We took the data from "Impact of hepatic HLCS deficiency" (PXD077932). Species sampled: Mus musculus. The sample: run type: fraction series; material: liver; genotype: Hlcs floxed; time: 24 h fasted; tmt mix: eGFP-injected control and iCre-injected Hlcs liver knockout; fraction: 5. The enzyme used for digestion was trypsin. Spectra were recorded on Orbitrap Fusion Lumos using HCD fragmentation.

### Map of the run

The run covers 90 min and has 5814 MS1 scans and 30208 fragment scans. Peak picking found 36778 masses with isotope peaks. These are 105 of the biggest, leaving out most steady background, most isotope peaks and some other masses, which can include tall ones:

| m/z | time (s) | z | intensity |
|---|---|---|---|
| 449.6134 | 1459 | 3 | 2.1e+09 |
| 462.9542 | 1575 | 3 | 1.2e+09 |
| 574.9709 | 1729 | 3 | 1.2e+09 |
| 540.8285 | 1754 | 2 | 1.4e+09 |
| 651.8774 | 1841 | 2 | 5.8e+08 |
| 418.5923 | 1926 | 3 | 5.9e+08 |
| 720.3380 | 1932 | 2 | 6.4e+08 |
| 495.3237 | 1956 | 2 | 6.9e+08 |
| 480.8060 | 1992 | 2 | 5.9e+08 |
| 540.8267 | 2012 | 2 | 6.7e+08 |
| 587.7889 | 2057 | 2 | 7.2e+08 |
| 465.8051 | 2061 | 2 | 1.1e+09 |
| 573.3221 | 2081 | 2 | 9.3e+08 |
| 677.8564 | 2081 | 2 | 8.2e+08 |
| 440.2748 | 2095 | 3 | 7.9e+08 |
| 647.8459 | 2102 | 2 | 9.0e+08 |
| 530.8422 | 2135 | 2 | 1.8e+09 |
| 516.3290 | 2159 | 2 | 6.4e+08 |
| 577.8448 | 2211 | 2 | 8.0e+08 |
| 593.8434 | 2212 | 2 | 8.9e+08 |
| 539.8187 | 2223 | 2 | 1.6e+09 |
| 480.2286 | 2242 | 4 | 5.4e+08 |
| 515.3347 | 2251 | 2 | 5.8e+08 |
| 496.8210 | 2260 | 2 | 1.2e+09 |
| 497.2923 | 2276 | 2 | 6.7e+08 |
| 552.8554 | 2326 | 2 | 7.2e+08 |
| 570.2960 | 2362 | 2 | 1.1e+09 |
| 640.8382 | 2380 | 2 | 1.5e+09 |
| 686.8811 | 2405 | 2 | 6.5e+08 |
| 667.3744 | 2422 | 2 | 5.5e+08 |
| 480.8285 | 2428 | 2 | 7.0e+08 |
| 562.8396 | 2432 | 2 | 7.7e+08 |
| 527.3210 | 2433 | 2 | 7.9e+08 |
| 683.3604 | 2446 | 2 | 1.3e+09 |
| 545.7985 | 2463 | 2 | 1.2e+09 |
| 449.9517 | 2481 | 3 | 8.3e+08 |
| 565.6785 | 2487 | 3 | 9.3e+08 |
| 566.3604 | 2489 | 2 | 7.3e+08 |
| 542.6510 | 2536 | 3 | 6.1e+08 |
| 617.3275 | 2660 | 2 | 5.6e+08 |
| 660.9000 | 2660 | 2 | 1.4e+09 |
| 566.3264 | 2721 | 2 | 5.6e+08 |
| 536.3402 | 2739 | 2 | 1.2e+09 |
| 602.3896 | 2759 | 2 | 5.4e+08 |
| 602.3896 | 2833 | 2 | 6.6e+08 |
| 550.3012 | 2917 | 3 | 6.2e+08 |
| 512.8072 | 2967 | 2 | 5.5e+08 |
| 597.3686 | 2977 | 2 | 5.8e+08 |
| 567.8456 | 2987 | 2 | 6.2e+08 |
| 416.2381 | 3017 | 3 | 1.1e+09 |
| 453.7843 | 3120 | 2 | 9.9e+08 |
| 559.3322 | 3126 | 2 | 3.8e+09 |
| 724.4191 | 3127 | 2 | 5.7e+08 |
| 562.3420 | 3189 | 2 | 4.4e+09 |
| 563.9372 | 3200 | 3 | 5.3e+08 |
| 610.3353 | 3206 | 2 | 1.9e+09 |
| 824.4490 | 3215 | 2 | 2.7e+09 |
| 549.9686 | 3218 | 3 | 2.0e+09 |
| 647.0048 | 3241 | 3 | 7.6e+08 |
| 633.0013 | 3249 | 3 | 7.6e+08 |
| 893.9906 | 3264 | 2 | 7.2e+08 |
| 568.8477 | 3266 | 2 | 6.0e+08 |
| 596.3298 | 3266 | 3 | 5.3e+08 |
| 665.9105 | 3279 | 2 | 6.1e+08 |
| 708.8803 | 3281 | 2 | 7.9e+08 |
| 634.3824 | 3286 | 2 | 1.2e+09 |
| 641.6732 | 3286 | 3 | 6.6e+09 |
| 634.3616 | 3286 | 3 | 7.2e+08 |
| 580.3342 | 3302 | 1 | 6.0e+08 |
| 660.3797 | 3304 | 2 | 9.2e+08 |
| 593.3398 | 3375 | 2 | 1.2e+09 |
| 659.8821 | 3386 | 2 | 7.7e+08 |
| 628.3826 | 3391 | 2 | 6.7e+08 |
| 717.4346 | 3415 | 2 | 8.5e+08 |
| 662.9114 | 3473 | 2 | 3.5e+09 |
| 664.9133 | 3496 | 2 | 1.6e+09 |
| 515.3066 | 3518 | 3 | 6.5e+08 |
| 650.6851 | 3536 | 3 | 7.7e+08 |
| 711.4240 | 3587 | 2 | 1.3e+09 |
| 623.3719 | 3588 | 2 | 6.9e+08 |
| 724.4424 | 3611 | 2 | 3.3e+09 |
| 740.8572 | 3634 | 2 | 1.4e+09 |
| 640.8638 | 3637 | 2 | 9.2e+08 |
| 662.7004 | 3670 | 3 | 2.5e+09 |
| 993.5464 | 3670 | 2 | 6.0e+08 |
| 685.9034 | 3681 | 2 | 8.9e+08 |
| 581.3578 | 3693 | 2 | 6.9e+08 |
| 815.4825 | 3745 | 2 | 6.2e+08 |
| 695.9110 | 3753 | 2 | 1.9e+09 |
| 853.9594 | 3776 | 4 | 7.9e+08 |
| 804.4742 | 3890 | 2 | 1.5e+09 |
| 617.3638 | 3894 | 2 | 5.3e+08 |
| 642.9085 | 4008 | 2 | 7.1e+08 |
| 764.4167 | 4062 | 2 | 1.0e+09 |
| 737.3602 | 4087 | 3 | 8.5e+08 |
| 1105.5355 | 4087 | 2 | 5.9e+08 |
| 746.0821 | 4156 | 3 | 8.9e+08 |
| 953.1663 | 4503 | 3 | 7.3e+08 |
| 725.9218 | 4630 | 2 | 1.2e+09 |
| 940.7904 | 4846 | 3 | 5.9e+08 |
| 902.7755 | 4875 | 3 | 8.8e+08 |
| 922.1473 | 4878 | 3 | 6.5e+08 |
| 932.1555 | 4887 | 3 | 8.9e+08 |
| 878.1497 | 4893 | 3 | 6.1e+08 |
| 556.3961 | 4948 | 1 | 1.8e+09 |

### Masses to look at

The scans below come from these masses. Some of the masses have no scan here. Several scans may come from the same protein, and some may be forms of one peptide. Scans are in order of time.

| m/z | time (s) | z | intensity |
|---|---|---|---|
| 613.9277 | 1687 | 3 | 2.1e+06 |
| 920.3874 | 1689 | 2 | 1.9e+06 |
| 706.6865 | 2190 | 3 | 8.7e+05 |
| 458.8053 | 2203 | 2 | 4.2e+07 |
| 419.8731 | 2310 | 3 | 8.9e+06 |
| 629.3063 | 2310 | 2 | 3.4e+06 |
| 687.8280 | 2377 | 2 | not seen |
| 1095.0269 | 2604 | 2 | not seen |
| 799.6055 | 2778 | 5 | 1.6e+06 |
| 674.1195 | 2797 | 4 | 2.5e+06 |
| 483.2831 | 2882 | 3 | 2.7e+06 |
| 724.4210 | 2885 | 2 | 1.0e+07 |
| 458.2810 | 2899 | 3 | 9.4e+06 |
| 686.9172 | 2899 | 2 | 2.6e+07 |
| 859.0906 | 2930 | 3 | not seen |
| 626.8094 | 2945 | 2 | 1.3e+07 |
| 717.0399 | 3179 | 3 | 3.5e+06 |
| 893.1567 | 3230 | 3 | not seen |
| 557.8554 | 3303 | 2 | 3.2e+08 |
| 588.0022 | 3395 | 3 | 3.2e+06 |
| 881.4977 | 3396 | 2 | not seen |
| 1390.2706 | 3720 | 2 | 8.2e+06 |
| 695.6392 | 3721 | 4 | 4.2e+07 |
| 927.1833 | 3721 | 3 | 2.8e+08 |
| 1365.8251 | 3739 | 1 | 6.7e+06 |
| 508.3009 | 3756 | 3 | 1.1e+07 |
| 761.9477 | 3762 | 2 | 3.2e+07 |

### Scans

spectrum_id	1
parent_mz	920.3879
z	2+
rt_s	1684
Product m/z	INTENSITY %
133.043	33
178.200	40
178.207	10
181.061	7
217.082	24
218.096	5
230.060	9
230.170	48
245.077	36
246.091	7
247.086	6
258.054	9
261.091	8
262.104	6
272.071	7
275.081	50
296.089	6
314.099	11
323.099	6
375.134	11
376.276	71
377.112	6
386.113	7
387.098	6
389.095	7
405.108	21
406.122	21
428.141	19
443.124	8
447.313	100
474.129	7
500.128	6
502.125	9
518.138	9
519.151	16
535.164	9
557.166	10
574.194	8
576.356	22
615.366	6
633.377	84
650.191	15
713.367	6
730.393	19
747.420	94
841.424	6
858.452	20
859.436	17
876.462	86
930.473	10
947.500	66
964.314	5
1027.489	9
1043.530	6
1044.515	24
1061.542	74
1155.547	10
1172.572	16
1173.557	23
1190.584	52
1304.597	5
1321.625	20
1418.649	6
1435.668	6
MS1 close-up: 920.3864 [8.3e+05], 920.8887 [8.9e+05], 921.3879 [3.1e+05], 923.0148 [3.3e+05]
Putative peptide: DEC[+57.0215]NMENAENGEAK[+229.1629] (high)
From: High mobility group nucleosome-binding domain-containing protein 5 (Hmgn5, Q9JL35)
Fragment ions:
y(1) 376.276
y(2) 447.313
y(3) 576.356
y(4) 633.377
y(5) 747.420
y(6) 876.462
y(7) 947.500
y(8) 1061.542
y(9) 1190.584
y(10) 1321.625
y(11) 1435.668
b(2) 245.077
b(3) 405.108
b(4) 519.151
b(5) 650.191
b(8) 964.314
y(4)-H2O 615.366
y(5)-NH3 730.393
y(6)-H2O 858.452
y(6)-NH3 859.436
y(7)-NH3 930.473
y(8)-H2O 1043.530
y(8)-NH3 1044.515
y(9)-H2O 1172.572
y(9)-NH3 1173.557
y(10)-NH3 1304.597
y(11)-NH3 1418.649
b(3)-H2O 387.098
b(4)-NH3 502.125
a(2) 217.082
a(3) 377.112
int(NM-CO) 218.096
int(NM) 246.091
int(C[+57.0215]N-CO) 247.086
int(ME) 261.091
int(C[+57.0215]N) 275.081
int(NME) 375.134
int(C[+57.0215]NM) 406.122
int(EC[+57.0215]NM) 535.164
Imm-C(cam) 133.043
tag ion 230.170

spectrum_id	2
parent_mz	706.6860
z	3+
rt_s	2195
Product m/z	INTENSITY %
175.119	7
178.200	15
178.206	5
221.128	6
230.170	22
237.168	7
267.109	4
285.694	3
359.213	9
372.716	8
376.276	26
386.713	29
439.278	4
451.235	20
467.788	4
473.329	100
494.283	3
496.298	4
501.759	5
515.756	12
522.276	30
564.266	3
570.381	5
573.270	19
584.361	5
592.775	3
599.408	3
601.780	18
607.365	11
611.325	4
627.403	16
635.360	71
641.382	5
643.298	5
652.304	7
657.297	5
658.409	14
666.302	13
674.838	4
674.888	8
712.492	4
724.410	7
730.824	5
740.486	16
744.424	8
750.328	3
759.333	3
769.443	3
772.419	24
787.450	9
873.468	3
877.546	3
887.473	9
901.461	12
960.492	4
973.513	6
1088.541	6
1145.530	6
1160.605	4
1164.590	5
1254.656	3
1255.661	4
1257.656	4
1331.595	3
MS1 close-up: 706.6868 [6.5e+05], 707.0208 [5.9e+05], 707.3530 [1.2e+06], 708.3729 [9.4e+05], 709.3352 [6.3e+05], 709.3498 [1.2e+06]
Putative peptide: [+229.1629]-EYLHEEDGEEGQPK[+229.1629] (high)
From: High mobility group nucleosome-binding domain-containing protein 5 (Hmgn5, Q9JL35)
Fragment ions:
y(1) 376.276
y(2) 473.329
y(2)++ 237.168
y(4) 658.409
y(5) 787.450
y(7) 973.513
y(8) 1088.541
b(1) 359.213
b(2) 522.276
b(3) 635.360
b(4) 772.419
b(4)++ 386.713
b(5) 901.461
b(5)++ 451.235
b(6)++ 515.756
b(7) 1145.530
b(7)++ 573.270
b(8)++ 601.780
b(9) 1331.595
b(9)++ 666.302
b(10)++ 730.824
b(11)++ 759.333
y(3)-NH3 584.361
y(4)-NH3 641.382
y(5)-H2O 769.443
b(7)-H2O++ 564.266
b(8)-H2O++ 592.775
b(9)-H2O++ 657.297
b(11)-H2O++ 750.328
a(2) 494.283
a(3) 607.365
a(4) 744.424
a(5) 873.468
int(HE) 267.109
tag ion 230.170

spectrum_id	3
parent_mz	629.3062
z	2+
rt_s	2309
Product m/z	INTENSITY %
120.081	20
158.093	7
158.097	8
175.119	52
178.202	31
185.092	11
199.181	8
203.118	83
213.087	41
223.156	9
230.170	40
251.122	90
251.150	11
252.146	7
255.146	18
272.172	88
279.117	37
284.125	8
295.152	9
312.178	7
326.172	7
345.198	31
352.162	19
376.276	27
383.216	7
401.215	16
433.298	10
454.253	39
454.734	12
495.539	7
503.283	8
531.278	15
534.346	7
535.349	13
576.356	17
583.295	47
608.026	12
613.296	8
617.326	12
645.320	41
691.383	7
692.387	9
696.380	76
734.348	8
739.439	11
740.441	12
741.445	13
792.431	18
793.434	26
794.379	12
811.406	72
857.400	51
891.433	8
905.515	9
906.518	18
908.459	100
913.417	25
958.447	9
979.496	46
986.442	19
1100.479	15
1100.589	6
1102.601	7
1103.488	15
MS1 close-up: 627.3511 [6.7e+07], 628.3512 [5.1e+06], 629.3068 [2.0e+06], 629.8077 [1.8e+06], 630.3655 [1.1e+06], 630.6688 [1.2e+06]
Putative peptide: [+229.1629]-DWNPDEPR (high)
From: Cytochrome P450 2J5 (Cyp2j5, O54749) (or a close relative)
Fragment ions:
y(1) 175.119
y(2) 272.172
y(3) 401.215
y(5) 613.296
y(7) 913.417
b(1) 345.198
b(2) 531.278
b(3) 645.320
b(5) 857.400
b(6) 986.442
y(1)-NH3 158.093
y(2)-NH3 255.146
a(2) 503.283
a(3) 617.326
a(6) 958.447
tag ion 230.170

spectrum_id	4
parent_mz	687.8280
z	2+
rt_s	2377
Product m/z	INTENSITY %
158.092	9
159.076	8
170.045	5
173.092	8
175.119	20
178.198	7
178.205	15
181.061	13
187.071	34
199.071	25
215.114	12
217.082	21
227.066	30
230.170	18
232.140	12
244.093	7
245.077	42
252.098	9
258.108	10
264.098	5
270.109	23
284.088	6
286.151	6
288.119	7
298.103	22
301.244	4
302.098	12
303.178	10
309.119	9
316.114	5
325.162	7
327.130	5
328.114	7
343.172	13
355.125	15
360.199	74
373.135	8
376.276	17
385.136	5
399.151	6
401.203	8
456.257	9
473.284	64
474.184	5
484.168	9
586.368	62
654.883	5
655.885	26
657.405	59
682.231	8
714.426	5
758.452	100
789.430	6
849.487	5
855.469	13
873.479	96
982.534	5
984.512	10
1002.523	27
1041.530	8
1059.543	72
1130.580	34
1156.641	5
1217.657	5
Putative peptide: EDAGEDTALLGAGR (high)
From: E3 ubiquitin-protein ligase RNF149 (Rnf149, Q3U2C5)
Fragment ions:
y(1) 175.119
y(2) 232.140
y(3) 303.178
y(4) 360.199
y(5) 473.284
y(6) 586.368
y(7) 657.405
y(8) 758.452
y(9) 873.479
y(10) 1002.523
y(11) 1059.543
y(12) 1130.580
b(2) 245.077
b(3) 316.114
b(4) 373.135
y(1)-NH3 158.092
y(2)-NH3 215.114
y(3)-NH3 286.151
y(4)-NH3 343.172
y(5)-NH3 456.257
y(9)-H2O 855.469
y(10)-H2O 984.512
y(11)-H2O 1041.530
b(2)-H2O 227.066
b(3)-H2O 298.103
b(4)-H2O 355.125
b(5)-H2O 484.168
a(2) 217.082
a(3) 288.119
int(DA-CO) 159.076
int(TA) 173.092
int(DA) 187.071
int(DAG) 244.093
int(AGE) 258.108
int(GED-H2O) 284.088
int(GED) 302.098
int(DTAL) 401.203

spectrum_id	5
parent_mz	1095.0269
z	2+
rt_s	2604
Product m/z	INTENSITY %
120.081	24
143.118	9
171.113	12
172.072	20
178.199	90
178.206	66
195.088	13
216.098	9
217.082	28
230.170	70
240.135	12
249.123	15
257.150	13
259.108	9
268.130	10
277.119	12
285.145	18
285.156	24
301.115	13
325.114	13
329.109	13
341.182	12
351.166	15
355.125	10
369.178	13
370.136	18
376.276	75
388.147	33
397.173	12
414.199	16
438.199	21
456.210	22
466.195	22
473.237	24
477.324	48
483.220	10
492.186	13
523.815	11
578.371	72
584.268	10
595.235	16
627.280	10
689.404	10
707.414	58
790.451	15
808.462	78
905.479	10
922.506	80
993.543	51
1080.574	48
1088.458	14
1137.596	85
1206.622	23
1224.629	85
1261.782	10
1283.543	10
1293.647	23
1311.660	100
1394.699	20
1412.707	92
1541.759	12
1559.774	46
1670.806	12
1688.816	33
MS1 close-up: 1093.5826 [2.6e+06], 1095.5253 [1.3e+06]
Putative peptide: no reliable match

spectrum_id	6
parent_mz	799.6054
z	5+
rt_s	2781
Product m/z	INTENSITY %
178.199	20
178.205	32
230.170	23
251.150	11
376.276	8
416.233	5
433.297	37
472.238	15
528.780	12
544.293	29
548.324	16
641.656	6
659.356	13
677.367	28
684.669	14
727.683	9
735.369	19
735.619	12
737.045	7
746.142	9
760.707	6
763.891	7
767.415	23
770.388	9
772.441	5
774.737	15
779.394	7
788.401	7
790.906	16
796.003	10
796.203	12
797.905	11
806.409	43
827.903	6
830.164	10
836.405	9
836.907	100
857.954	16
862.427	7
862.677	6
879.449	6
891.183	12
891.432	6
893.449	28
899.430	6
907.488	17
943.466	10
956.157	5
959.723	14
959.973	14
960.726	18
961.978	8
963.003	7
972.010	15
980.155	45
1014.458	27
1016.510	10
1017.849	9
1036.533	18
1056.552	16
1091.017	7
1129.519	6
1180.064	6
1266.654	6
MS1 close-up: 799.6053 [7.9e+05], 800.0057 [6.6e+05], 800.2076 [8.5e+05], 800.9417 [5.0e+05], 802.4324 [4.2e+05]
Putative peptide: [+229.1629]-EGQPEEDGK[+229.1629]EDLHEEVGK[+229.1629]EDLHEEDGK[+229.1629] (high)
From: High mobility group nucleosome-binding domain-containing protein 5 (Hmgn5, Q9JL35)
Fragment ions:
y(1) 376.276
y(2) 433.297
y(3) 548.324
y(4) 677.367
y(5) 806.409
y(6) 943.466
y(6)++ 472.238
y(7) 1056.552
y(7)++ 528.780
y(11)++ 857.954
y(12)++ 907.488
y(13)++ 972.010
y(14)++ 1036.533
y(15)+++ 737.045
y(16)+++ 774.737
b(2) 416.233
b(3) 544.293
b(5) 770.388
b(6) 899.430
b(7) 1014.458
b(10)++ 779.394
b(11)++ 836.907
b(12)++ 893.449
b(13)++ 961.978
b(13)+++ 641.656
b(14)+++ 684.669
b(15)++ 1091.017
b(15)+++ 727.683
b(16)+++ 760.707
b(20)+++ 980.155
b(21)+++ 1017.849
y(4)-H2O 659.356
y(5)-H2O 788.401
y(13)-H2O++ 963.003
b(11)-H2O++ 827.903
parent-H2O^5 796.003
parent-NH3^5 796.203
int(LH) 251.150
tag ion 230.170

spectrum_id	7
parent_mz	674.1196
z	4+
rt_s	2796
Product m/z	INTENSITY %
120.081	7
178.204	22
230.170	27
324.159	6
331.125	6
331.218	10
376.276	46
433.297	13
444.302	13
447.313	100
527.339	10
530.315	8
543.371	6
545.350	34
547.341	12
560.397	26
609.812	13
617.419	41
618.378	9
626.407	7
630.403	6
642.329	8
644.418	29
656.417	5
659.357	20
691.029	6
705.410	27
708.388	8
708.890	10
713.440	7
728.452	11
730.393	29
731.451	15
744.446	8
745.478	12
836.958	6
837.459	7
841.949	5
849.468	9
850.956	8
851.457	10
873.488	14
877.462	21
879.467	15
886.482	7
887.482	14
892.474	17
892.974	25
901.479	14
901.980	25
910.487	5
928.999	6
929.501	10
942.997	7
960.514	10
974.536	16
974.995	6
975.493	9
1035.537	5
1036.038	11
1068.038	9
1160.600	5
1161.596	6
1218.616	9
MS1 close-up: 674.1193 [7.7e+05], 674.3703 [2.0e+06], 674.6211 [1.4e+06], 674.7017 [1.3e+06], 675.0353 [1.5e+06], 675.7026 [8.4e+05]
Putative peptide: [+229.1629]-TITVSQDEGVRPSTTM[+15.9949]QGLAK[+229.1629] (high)
From: 3-ketoacyl-CoA thiolase B, peroxisomal (Acaa1b, Q8VCH0) (or a close relative)
Fragment ions:
y(1) 376.276
y(2) 447.313
y(3) 560.397
y(4) 617.419
y(5) 745.478
b(1) 331.218
b(2) 444.302
b(3) 545.350
b(4) 644.418
b(5) 731.451
b(7) 974.536
b(9) 1160.600
b(11)++ 708.388
b(14)++ 850.956
b(15)++ 901.479
b(16)++ 974.995
y(3)-NH3 543.371
y(5)-NH3 728.452
y(11)-H2O++ 708.890
y(14)-H2O++ 851.457
b(3)-H2O 527.339
b(4)-H2O 626.407
b(5)-H2O 713.440
b(14)-H2O++ 841.949
b(15)-H2O++ 892.474
b(15)-NH3++ 892.974
int(SQD) 331.125
tag ion 230.170
b(15)++ 13C 901.980
b(16)++ 13C 975.493
b(9) 13C 1161.596

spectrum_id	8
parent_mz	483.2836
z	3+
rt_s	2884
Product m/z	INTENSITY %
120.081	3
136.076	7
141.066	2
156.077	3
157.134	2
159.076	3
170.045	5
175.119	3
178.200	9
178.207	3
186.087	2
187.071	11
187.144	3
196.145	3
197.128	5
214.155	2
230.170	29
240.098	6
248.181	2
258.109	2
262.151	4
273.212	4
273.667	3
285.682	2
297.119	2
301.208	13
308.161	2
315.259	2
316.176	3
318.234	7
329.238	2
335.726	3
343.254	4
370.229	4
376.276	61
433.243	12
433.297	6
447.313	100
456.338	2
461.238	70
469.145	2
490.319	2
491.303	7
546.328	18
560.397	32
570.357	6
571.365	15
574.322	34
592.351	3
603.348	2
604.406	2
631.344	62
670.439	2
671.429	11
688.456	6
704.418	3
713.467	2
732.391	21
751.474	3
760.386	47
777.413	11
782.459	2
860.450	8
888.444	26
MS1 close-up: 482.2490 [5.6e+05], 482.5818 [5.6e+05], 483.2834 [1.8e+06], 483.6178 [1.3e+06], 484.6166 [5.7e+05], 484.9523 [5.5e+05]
Putative peptide: [+229.1629]-AC[+57.0215]LGEQLAK[+229.1629] (high)
From: Cytochrome P450 2J5 (Cyp2j5, O54749)
Fragment ions:
y(1) 376.276
y(2) 447.313
y(3) 560.397
y(4) 688.456
b(1) 301.208
b(2) 461.238
b(3) 574.322
b(4) 631.344
b(5) 760.386
b(6) 888.444
y(4)-NH3 671.429
a(1) 273.212
a(2) 433.243
a(3) 546.328
a(4) 603.348
a(5) 732.391
a(6) 860.450
int(GE-CO) 159.076
int(GE) 187.071
int(EQ-H2O) 240.098
int(EQ) 258.109
tag ion 230.170

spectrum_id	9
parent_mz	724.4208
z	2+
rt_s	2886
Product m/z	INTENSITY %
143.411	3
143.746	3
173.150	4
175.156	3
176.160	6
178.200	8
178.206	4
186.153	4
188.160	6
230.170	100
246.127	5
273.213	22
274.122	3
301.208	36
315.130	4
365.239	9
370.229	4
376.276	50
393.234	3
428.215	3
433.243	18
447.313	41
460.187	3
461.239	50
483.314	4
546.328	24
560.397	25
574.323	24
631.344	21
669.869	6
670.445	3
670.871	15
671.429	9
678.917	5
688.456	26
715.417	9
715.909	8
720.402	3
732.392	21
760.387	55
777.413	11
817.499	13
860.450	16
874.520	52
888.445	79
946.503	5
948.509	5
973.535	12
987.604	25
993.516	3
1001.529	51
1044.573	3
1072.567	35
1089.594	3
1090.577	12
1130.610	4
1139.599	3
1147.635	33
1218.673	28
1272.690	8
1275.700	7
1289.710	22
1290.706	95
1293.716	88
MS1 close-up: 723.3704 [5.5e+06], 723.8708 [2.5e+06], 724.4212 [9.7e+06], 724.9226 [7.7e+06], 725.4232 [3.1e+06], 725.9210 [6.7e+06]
Same neutral mass as scan 8, at another charge and at about the same time. Recurring here: that scan's b(3), b(4), b(5), b(6), y(1), y(2), y(3) and y(4).
Putative peptide: [+229.1629]-AC[+57.0215]LGEQLAK[+229.1629] (high)
From: Cytochrome P450 2J5 (Cyp2j5, O54749)
Fragment ions:
y(1) 376.276
y(2) 447.313
y(3) 560.397
y(4) 688.456
y(5) 817.499
y(6) 874.520
y(7) 987.604
y(8) 1147.635
b(1) 301.208
b(2) 461.239
b(3) 574.323
b(4) 631.344
b(5) 760.387
b(6) 888.445
b(7) 1001.529
b(8) 1072.567
y(4)-H2O 670.445
y(4)-NH3 671.429
y(8)-NH3 1130.610
a(1) 273.213
a(2) 433.243
a(3) 546.328
a(5) 732.392
a(6) 860.450
a(7) 973.535
a(8) 1044.573
parent-H2O++ 715.417
parent-NH3++ 715.909
int(C[+57.0215]L-CO) 246.127
int(C[+57.0215]L) 274.122
int(GEQ) 315.130
int(LGEQ) 428.215
int(C[+57.0215]LGE) 460.187
tag ion 230.170

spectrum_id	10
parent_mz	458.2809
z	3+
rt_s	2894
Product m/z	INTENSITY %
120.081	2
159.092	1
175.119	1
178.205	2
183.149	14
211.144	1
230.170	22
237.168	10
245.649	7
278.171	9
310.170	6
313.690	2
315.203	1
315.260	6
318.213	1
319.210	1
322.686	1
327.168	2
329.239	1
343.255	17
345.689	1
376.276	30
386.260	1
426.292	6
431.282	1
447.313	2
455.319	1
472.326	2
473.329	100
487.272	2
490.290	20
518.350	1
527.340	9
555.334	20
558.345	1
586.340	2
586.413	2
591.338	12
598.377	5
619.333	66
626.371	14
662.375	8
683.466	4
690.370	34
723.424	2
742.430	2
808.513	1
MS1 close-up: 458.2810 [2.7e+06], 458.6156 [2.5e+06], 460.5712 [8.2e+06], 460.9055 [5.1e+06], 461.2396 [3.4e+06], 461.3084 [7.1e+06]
Putative peptide: [+229.1629]-IM[+15.9949]EAPIPK[+229.1629] (high)
From: High mobility group nucleosome-binding domain-containing protein 5 (Hmgn5, Q9JL35)
Fragment ions:
y(1) 376.276
y(2) 473.329
y(2)++ 237.168
y(3) 586.413
y(4) 683.466
b(1) 343.255
b(2) 490.290
b(3) 619.333
b(4) 690.370
y(2)-H2O 455.319
b(2)-CH4SO 426.292
b(3)-CH4SO 555.334
b(4)-CH4SO 626.371
b(5)-CH4SO 723.424
a(1) 315.260
a(3) 591.338
a(4) 662.375
int(PI-CO) 183.149
int(PI) 211.144
tag ion 230.170

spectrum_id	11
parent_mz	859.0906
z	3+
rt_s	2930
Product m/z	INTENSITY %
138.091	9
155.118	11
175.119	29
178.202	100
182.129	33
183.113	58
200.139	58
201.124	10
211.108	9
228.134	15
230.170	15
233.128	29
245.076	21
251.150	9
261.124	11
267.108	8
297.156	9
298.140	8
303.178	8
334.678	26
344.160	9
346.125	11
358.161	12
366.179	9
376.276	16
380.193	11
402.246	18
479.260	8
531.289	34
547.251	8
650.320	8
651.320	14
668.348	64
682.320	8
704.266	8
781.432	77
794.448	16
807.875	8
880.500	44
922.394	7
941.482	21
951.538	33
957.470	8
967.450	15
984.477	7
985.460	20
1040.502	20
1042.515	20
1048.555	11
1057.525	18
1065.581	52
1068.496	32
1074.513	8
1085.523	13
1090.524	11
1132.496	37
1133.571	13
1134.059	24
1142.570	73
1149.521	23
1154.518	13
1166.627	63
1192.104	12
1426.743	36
Putative peptide: QVSLSDRESM[+15.9949]PYTNAVIHEVQR (high)
From: Cytochrome P450 2J5 (Cyp2j5, O54749)
Fragment ions:
y(1) 175.119
y(2) 303.178
y(3) 402.246
y(4) 531.289
y(5) 668.348
y(5)++ 334.678
y(6) 781.432
y(7) 880.500
y(8) 951.538
y(9) 1065.581
y(10) 1166.627
y(12) 1426.743
y(18)++ 1074.513
b(2) 228.134
b(10) 1149.521
y(5)-NH3 651.320
y(9)-NH3 1048.555
y(18)-CH4SO++ 1042.515
b(2)-NH3 211.108
b(3)-H2O 297.156
b(3)-NH3 298.140
b(9)-H2O 984.477
b(9)-NH3 985.460
b(10)-CH4SO 1085.523
b(10)-NH3 1132.496
a(2) 200.139
int(SL-H2O) 183.113
int(SL) 201.124
int(PY-CO) 233.128
int(IH) 251.150
int(PY) 261.124
int(HE) 267.108
int(HEV) 366.179
int(IHE) 380.193
int(VIHE) 479.260
int(PYTNA) 547.251

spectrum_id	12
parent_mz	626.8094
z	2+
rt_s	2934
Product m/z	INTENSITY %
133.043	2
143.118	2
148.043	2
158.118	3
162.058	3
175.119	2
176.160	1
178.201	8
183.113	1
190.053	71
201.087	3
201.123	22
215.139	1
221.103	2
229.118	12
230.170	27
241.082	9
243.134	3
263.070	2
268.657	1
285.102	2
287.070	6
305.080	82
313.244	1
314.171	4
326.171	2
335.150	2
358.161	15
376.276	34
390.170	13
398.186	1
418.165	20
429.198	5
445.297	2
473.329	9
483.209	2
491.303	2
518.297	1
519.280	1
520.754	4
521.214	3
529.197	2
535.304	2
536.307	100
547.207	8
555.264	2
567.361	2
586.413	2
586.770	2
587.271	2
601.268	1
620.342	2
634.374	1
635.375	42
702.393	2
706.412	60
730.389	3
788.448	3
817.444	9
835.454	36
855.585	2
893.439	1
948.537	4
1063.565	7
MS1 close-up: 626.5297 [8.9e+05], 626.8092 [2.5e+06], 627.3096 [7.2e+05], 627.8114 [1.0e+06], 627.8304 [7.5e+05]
Putative peptide: [+42.0106]-M[+15.9949]DLEAVC[+57.0215]K[+229.1629] (high)
From: Phosphoacetylglucosamine mutase (Pgm3, Q9CYR6)
Fragment ions:
y(1) 376.276
y(2) 536.307
y(3) 635.375
y(4) 706.412
y(5) 835.454
y(6) 948.537
y(7) 1063.565
b(1) 190.053
b(2) 305.080
b(3) 418.165
b(4) 547.207
y(2)-H2O 518.297
y(2)-NH3 519.280
y(5)-H2O 817.444
b(2)-CH4SO 241.082
b(2)-H2O 287.070
b(4)-CH4SO 483.209
b(4)-H2O 529.197
a(1) 162.058
a(3) 390.170
int(EA) 201.087
int(DL-CO) 201.123
int(LE-CO) 215.139
int(DL) 229.118
int(LE) 243.134
int(LEA) 314.171
int(DLE) 358.161
int(DLEA) 429.198
Imm-C(cam) 133.043
tag ion 230.170

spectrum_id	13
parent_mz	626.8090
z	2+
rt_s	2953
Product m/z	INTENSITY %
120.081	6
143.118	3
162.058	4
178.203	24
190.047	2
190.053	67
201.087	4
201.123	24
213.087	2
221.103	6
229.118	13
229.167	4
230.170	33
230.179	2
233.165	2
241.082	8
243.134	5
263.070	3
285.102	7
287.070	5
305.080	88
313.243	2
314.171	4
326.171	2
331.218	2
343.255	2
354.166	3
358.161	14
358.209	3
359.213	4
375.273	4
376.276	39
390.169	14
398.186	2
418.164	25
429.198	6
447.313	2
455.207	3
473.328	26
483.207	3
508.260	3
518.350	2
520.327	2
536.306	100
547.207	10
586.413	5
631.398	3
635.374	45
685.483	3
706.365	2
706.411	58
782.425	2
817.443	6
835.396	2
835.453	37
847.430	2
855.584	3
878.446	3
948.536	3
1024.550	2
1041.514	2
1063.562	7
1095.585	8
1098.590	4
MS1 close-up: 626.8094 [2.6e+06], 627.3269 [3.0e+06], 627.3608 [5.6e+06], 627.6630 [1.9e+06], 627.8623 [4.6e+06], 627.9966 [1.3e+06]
Same precursor as scan 12 and at about the same time. The peaks in common include that scan's b(4), y(1), y(2), y(3), y(4), y(5), y(6) and y(7).
Putative peptide: [+42.0106]-M[+15.9949]DLEAVC[+57.0215]K[+229.1629] (high)
From: Phosphoacetylglucosamine mutase (Pgm3, Q9CYR6)
Fragment ions:
y(1) 376.276
y(2) 536.306
y(3) 635.374
y(4) 706.411
y(5) 835.453
y(6) 948.536
y(7) 1063.562
b(1) 190.053
b(2) 305.080
b(3) 418.164
b(4) 547.207
y(5)-H2O 817.443
b(2)-CH4SO 241.082
b(2)-H2O 287.070
b(3)-CH4SO 354.166
b(4)-CH4SO 483.207
a(1) 162.058
a(3) 390.169
int(EA) 201.087
int(DL-CO) 201.123
int(DL) 229.118
int(LE) 243.134
int(LEA) 314.171
int(DLE) 358.161
int(DLEA) 429.198
tag ion 230.170

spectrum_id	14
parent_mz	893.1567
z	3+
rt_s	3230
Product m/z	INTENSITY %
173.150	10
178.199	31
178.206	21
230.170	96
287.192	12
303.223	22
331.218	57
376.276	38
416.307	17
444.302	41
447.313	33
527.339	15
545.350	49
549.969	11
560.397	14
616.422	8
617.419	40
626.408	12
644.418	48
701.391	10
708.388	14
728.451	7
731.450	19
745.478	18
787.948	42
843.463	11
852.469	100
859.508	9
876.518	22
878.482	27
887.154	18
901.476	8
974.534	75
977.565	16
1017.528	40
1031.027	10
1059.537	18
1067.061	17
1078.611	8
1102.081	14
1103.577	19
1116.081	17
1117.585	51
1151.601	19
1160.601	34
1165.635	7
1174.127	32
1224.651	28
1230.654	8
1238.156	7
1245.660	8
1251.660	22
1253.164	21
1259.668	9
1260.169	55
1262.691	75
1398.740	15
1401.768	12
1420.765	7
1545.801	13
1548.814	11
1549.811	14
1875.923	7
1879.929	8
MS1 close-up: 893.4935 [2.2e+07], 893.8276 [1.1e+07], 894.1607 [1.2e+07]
Compared with scan 7, this peptide measures about 16.00 Da lighter. Recurring here: that scan's b(9), b(11)++, b(15)++, y(1), y(2), y(3), y(4) and y(5).
Putative peptide: [+229.1629]-TITVSQDEGVRPSTTMQGLAK[+229.1629] (high)
From: 3-ketoacyl-CoA thiolase B, peroxisomal (Acaa1b, Q8VCH0) (or a close relative)
Fragment ions:
y(1) 376.276
y(2) 447.313
y(3) 560.397
y(4) 617.419
y(5) 745.478
y(6) 876.518
y(7) 977.565
y(8) 1078.611
y(9) 1165.635
y(10) 1262.691
y(13)++ 787.948
y(14)++ 852.469
y(17)++ 1017.528
y(18)++ 1067.061
y(19)++ 1117.585
y(20)++ 1174.127
b(1) 331.218
b(2) 444.302
b(3) 545.350
b(4) 644.418
b(5) 731.450
b(6) 859.508
b(7) 974.534
b(8) 1103.577
b(9) 1160.601
b(10) 1259.668
b(11)++ 708.388
b(15)++ 901.476
b(17)++ 1031.027
b(18)++ 1059.537
b(19)++ 1116.081
b(20)++ 1151.601
y(5)-NH3 728.451
y(10)-NH3 1245.660
y(11)-NH3 1401.768
y(11)-NH3++ 701.391
y(14)-H2O++ 843.463
b(3)-H2O 527.339
b(4)-H2O 626.408
b(11)-NH3 1398.740
a(1) 303.223
a(2) 416.307
a(4) 616.422
parent-H2O+++ 887.154
tag ion 230.170

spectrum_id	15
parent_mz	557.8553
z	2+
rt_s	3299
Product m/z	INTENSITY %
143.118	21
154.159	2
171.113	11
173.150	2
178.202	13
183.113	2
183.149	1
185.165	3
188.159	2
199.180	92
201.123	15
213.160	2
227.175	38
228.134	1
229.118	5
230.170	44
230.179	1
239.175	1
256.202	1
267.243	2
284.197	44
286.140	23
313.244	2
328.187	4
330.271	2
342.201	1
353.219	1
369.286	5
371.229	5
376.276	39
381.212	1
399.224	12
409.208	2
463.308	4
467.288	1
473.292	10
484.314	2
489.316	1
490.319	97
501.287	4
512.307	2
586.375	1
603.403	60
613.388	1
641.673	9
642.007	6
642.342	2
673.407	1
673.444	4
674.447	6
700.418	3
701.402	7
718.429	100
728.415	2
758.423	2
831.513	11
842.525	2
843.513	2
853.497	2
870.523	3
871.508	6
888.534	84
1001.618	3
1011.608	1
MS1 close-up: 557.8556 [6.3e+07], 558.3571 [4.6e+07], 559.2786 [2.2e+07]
Putative peptide: IIGIDINK[+229.1629] (high)
From: Alcohol dehydrogenase class-3 (Adh5, P28474) (or a close relative)
Fragment ions:
y(1) 376.276
y(2) 490.319
y(3) 603.403
y(4) 718.429
y(5) 831.513
y(6) 888.534
y(7) 1001.618
b(2) 227.175
b(3) 284.197
b(5) 512.307
y(2)-NH3 473.292
y(3)-NH3 586.375
y(4)-H2O 700.418
y(4)-NH3 701.402
y(6)-H2O 870.523
y(6)-NH3 871.508
a(2) 199.180
a(3) 256.202
a(5) 484.314
int(IG-CO) 143.118
int(IG) 171.113
int(ID-CO) 201.123
int(IN) 228.134
int(ID) 229.118
int(GID) 286.140
int(IDI) 342.201
int(IGID) 399.224
tag ion 230.170

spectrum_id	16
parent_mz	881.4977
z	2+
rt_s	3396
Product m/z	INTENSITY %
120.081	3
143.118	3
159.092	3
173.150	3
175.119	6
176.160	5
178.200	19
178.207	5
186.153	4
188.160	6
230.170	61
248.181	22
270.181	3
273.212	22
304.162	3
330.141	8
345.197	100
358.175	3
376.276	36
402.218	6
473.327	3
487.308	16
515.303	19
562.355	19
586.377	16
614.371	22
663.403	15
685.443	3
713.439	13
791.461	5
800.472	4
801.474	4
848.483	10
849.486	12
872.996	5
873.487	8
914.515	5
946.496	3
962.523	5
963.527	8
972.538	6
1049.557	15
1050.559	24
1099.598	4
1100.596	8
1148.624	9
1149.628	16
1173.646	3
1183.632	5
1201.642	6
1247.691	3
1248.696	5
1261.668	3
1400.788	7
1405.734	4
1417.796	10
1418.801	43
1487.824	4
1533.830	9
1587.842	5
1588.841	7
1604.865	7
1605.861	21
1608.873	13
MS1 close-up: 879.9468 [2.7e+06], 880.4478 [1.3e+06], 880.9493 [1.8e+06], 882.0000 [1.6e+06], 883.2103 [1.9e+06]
Putative peptide: [+229.1629]-N[+0.9840]GLVVSNGQTWK[+229.1629] (high)
From: Cytochrome P450 2J5 (Cyp2j5, O54749)
Fragment ions:
y(1) 376.276
y(2) 562.355
y(3) 663.403
y(4) 791.461
y(5) 848.483
y(6) 962.523
y(7) 1049.557
y(8) 1148.624
y(9) 1247.691
y(11) 1417.796
b(1) 345.197
b(2) 402.218
b(3) 515.303
b(4) 614.371
b(5) 713.439
b(6) 800.472
b(7) 914.515
b(9) 1099.598
a(3) 487.308
a(4) 586.377
a(5) 685.443
int(GLV) 270.181
int(VSNG) 358.175
Imm-W 159.092
tag ion 230.170

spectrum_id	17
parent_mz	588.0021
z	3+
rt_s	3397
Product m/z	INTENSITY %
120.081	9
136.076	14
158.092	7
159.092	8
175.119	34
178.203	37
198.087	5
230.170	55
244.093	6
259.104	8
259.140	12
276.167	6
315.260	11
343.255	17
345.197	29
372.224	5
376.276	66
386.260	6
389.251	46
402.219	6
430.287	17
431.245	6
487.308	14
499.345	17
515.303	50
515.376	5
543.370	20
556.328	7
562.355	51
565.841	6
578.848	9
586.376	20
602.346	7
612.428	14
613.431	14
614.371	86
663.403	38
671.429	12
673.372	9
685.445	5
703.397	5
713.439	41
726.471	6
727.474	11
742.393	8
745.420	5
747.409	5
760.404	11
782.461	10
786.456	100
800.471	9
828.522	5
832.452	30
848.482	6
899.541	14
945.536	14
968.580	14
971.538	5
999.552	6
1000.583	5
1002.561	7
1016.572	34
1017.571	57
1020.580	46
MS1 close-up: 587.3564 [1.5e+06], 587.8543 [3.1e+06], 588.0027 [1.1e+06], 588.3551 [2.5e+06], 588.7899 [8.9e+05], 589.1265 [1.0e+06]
Same neutral mass as scan 16, in a different charge state and at about the same time. Recurring here: scan 16's b(3), b(4), b(5), b(6), y(1), y(2), y(3) and y(5).
Putative peptide: [+229.1629]-N[+0.9840]GLVVSNGQTWK[+229.1629] (high)
From: Cytochrome P450 2J5 (Cyp2j5, O54749)
Fragment ions:
y(1) 376.276
y(2) 562.355
y(3) 663.403
y(5) 848.482
b(1) 345.197
b(2) 402.219
b(3) 515.303
b(4) 614.371
b(5) 713.439
b(6) 800.471
b(8) 971.538
b(6)-H2O 782.461
a(3) 487.308
a(4) 586.376
a(5) 685.445
int(SNG) 259.104
Imm-W 159.092
tag ion 230.170

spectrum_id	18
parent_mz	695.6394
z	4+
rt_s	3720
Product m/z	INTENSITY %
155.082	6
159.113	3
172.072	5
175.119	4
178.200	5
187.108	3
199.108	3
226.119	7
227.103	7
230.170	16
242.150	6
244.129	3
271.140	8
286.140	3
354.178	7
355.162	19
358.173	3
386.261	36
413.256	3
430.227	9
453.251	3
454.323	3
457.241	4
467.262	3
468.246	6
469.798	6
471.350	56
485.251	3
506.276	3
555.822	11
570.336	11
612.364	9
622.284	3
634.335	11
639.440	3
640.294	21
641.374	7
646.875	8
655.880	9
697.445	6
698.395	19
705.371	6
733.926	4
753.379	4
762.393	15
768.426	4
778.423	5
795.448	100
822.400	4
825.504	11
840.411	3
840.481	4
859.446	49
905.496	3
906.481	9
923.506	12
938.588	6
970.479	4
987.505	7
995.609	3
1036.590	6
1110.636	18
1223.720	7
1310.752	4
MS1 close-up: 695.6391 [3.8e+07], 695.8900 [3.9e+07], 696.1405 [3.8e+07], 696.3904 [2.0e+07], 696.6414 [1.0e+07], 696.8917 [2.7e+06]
Putative peptide: LK[+229.1629]PEQLGDISVGNVLQPGAGAIM[+15.9949]AR (high)
From: 3-ketoacyl-CoA thiolase B, peroxisomal (Acaa1b, Q8VCH0)
Fragment ions:
y(1) 175.119
y(4) 506.276
y(6) 634.335
y(7) 705.371
y(8) 762.393
y(9) 859.446
y(9)++ 430.227
y(10) 987.505
b(2) 471.350
b(4) 697.445
b(5) 825.504
b(5)++ 413.256
b(6) 938.588
b(6)++ 469.798
b(7) 995.609
b(8) 1110.636
b(8)++ 555.822
b(9) 1223.720
b(9)++ 612.364
b(10) 1310.752
b(10)++ 655.880
b(12)++ 733.926
b(14)++ 840.481
y(6)-CH4SO 570.336
y(7)-CH4SO 641.374
y(8)-CH4SO 698.395
y(9)-CH4SO 795.448
y(10)-CH4SO 923.506
y(10)-NH3 970.479
y(11)-CH4SO 1036.590
b(2)-NH3 454.323
b(10)-H2O++ 646.875
int(PG) 155.082
int(SV-CO) 159.113
int(GN) 172.072
int(SV) 187.108
int(PE-CO) 199.108
int(QP) 226.119
int(PE) 227.103
int(QL) 242.150
int(SVG) 244.129
int(VGN) 271.140
int(LGD) 286.140
int(QPGA) 354.178
int(PEQ) 355.162
int(SVGN) 358.173
int(PGAGAI) 467.262
int(PEQL) 468.246
int(PEQLGD) 640.294
tag ion 230.170

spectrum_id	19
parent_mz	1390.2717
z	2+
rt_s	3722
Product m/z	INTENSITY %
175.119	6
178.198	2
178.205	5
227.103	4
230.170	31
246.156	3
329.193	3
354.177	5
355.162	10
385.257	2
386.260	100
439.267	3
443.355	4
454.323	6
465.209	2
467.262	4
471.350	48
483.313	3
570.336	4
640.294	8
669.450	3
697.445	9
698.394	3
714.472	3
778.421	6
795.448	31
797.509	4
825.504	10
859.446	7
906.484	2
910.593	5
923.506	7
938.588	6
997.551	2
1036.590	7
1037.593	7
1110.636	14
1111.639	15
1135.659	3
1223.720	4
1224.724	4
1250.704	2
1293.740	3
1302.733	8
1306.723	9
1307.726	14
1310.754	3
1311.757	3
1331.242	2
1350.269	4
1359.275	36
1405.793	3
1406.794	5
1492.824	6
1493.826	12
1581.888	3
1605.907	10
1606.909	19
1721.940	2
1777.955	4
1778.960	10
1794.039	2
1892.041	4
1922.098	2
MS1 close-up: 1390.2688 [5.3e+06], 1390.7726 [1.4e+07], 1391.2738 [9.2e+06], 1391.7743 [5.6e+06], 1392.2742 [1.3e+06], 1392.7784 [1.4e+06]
The same neutral mass as scan 18, in a different charge state and at about the same time. Shared peaks include scan 18's b(4), b(5), b(6), b(8), b(9), b(10), y(1) and y(9).
Putative peptide: LK[+229.1629]PEQLGDISVGNVLQPGAGAIM[+15.9949]AR (medium); LK[+229.1629]PEQLGDISVGNVLQP[+15.9949]GAGAIMAR (very low)
From: 3-ketoacyl-CoA thiolase B, peroxisomal (Acaa1b, Q8VCH0)
Fragment ions (first sequence):
y(1) 175.119
y(2) 246.156
y(9) 859.446
b(2) 471.350
b(4) 697.445
b(5) 825.504
b(6) 938.588
b(8) 1110.636
b(9) 1223.720
b(10) 1310.754
y(3)-CH4SO 329.193
y(6)-CH4SO 570.336
y(8)-CH4SO 698.394
y(9)-CH4SO 795.448
y(10)-CH4SO 923.506
y(11)-CH4SO 1036.590
y(12)-CH4SO 1135.659
y(14)-CH4SO 1306.723
y(15)-CH4SO 1405.793
y(16)-CH4SO 1492.824
y(17)-CH4SO 1605.907
y(19)-CH4SO 1777.955
b(2)-NH3 454.323
a(2) 443.355
a(4) 669.450
a(5) 797.509
a(6) 910.593
int(QPGA) 354.177
int(PEQ) 355.162
int(PGAGAI) 467.262
int(PEQLGD) 640.294
tag ion 230.170
y(11)-CH4SO 13C 1037.593
b(8) 13C 1111.639
b(9) 13C 1224.724
b(10) 13C 1311.757
y(15)-CH4SO 13C 1406.794
y(17)-CH4SO 13C 1606.909

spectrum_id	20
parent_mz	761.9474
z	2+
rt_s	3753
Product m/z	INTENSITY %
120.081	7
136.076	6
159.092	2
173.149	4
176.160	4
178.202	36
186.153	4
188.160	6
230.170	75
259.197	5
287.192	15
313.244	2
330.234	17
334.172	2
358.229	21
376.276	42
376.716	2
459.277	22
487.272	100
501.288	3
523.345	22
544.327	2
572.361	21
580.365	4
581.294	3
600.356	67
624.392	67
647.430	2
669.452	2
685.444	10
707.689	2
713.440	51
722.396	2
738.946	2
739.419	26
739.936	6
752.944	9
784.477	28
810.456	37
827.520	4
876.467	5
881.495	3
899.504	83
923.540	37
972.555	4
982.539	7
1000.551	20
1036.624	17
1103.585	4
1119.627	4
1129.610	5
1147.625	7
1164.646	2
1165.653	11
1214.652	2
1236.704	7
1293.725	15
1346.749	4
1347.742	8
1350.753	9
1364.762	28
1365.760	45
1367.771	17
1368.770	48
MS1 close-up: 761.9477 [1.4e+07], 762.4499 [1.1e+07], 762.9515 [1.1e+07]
Putative peptide: [+229.1629]-GAEILADTFK[+229.1629] (high)
From: N(G),N(G)-dimethylarginine dimethylaminohydrolase 1 (Ddah1, Q9CWS0)
Fragment ions:
y(1) 376.276
y(2) 523.345
y(3) 624.392
y(4) 739.419
y(5) 810.456
y(6) 923.540
y(7) 1036.624
y(9) 1236.704
b(1) 287.192
b(2) 358.229
b(3) 487.272
b(4) 600.356
b(5) 713.440
b(6) 784.477
b(7) 899.504
b(8) 1000.551
b(9) 1147.625
y(4)-NH3 722.396
b(7)-H2O 881.495
b(8)-H2O 982.539
b(9)-H2O 1129.610
a(1) 259.197
a(2) 330.234
a(3) 459.277
a(4) 572.361
a(5) 685.444
a(8) 972.555
a(9) 1119.627
parent-H2O++ 752.944
Imm-F 120.081
tag ion 230.170

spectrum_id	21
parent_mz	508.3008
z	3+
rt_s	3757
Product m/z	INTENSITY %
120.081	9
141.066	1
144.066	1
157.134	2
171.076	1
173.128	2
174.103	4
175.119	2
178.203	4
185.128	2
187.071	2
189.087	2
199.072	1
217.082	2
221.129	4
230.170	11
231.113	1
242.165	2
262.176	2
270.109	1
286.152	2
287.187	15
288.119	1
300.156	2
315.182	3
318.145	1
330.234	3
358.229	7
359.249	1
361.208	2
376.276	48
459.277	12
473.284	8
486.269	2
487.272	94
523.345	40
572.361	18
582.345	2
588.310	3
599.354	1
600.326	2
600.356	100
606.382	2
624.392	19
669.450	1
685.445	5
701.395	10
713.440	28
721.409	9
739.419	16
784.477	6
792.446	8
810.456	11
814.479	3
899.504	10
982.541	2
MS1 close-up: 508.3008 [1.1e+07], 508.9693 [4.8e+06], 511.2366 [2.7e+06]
The same neutral mass as scan 20, at another charge and at about the same time. Shared peaks include scan 20's b(5), b(6), b(7), y(1), y(2), y(3), y(4) and y(5).
Putative peptide: [+229.1629]-GAEILADTFK[+229.1629] (high)
From: N(G),N(G)-dimethylarginine dimethylaminohydrolase 1 (Ddah1, Q9CWS0)
Fragment ions:
y(1) 376.276
y(2) 523.345
y(2)++ 262.176
y(3) 624.392
y(4) 739.419
y(5) 810.456
b(2) 358.229
b(3) 487.272
b(4) 600.356
b(5) 713.440
b(6) 784.477
b(7) 899.504
y(1)-NH3 359.249
y(3)-H2O 606.382
y(4)-H2O 721.409
y(4)-H2O++ 361.208
y(5)-H2O 792.446
b(4)-H2O 582.345
b(8)-H2O 982.541
a(2) 330.234
a(3) 459.277
a(4) 572.361
a(5) 685.445
int(LA-CO) 157.134
int(LA) 185.128
int(AD) 187.071
int(DT-CO) 189.087
int(DT-H2O) 199.072
int(DT) 217.082
int(ADT-H2O) 270.109
int(ADT) 288.119
int(LAD) 300.156
Imm-F 120.081
tag ion 230.170

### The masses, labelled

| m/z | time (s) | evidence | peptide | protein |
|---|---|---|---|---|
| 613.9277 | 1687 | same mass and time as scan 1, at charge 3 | DEC[+57.0215]NMENAENGEAK[+229.1629] | Hmgn5 |
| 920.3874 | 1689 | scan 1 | DEC[+57.0215]NMENAENGEAK[+229.1629] | Hmgn5 |
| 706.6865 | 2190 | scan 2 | [+229.1629]-EYLHEEDGEEGQPK[+229.1629] | Hmgn5 |
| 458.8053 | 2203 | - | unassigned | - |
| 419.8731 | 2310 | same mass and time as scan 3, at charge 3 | [+229.1629]-DWNPDEPR | Cyp2j5 (or a close relative) |
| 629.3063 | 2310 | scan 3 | [+229.1629]-DWNPDEPR | Cyp2j5 (or a close relative) |
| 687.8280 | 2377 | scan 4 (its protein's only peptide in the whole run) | EDAGEDTALLGAGR | Rnf149 (rests on one peptide) |
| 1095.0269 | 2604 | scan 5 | unassigned | - |
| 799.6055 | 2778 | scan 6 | [+229.1629]-EGQPEEDGK[+229.1629]EDLHEEVGK[+229.1629]EDLHEEDGK[+229.1629] | Hmgn5 |
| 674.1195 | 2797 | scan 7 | [+229.1629]-TITVSQDEGVRPSTTM[+15.9949]QGLAK[+229.1629] | Acaa1b (or a close relative) |
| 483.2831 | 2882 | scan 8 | [+229.1629]-AC[+57.0215]LGEQLAK[+229.1629] | Cyp2j5 |
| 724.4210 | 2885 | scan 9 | [+229.1629]-AC[+57.0215]LGEQLAK[+229.1629] | Cyp2j5 |
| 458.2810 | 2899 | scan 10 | [+229.1629]-IM[+15.9949]EAPIPK[+229.1629] | Hmgn5 |
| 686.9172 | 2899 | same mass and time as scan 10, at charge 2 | [+229.1629]-IM[+15.9949]EAPIPK[+229.1629] | Hmgn5 |
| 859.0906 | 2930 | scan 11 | QVSLSDRESM[+15.9949]PYTNAVIHEVQR | Cyp2j5 |
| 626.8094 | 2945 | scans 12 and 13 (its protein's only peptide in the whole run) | [+42.0106]-M[+15.9949]DLEAVC[+57.0215]K[+229.1629] | Pgm3 (rests on one peptide) |
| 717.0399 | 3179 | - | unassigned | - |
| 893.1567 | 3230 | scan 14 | [+229.1629]-TITVSQDEGVRPSTTMQGLAK[+229.1629] | Acaa1b (or a close relative) |
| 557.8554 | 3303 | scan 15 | IIGIDINK[+229.1629] | Adh5 (or a close relative) |
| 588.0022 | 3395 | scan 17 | [+229.1629]-N[+0.9840]GLVVSNGQTWK[+229.1629] | Cyp2j5 |
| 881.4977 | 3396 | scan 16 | [+229.1629]-N[+0.9840]GLVVSNGQTWK[+229.1629] | Cyp2j5 |
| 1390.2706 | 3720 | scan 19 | LK[+229.1629]PEQLGDISVGNVLQPGAGAIM[+15.9949]AR (site uncertain) | Acaa1b |
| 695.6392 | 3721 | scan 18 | LK[+229.1629]PEQLGDISVGNVLQPGAGAIM[+15.9949]AR | Acaa1b |
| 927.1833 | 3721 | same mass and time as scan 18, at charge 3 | LK[+229.1629]PEQLGDISVGNVLQPGAGAIM[+15.9949]AR | Acaa1b |
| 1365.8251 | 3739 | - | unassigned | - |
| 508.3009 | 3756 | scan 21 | [+229.1629]-GAEILADTFK[+229.1629] | Ddah1 |
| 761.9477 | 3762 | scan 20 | [+229.1629]-GAEILADTFK[+229.1629] | Ddah1 |

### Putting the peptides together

- Scans 1, 2, 6 and 10: 4 peptides of High mobility group nucleosome-binding domain-containing protein 5 (Hmgn5, Q9JL35). These scans cover residues 70-91, 237-263 and 291-304 of its 406 residues.
- Scans 3, 8, 9, 11, 16 and 17: 4 peptides of Cytochrome P450 2J5 (Cyp2j5, O54749). These scans cover residues 124-135, 268-275, 349-370 and 446-454 of its 501 residues. 1 of the peptides could also come from a close relative.
- Scans 7, 14, 18 and 19: 2 peptides of 3-ketoacyl-CoA thiolase B, peroxisomal (Acaa1b, Q8VCH0). These scans cover residues 78-102 and 239-259 of its 424 residues. 1 of the peptides could also come from a close relative.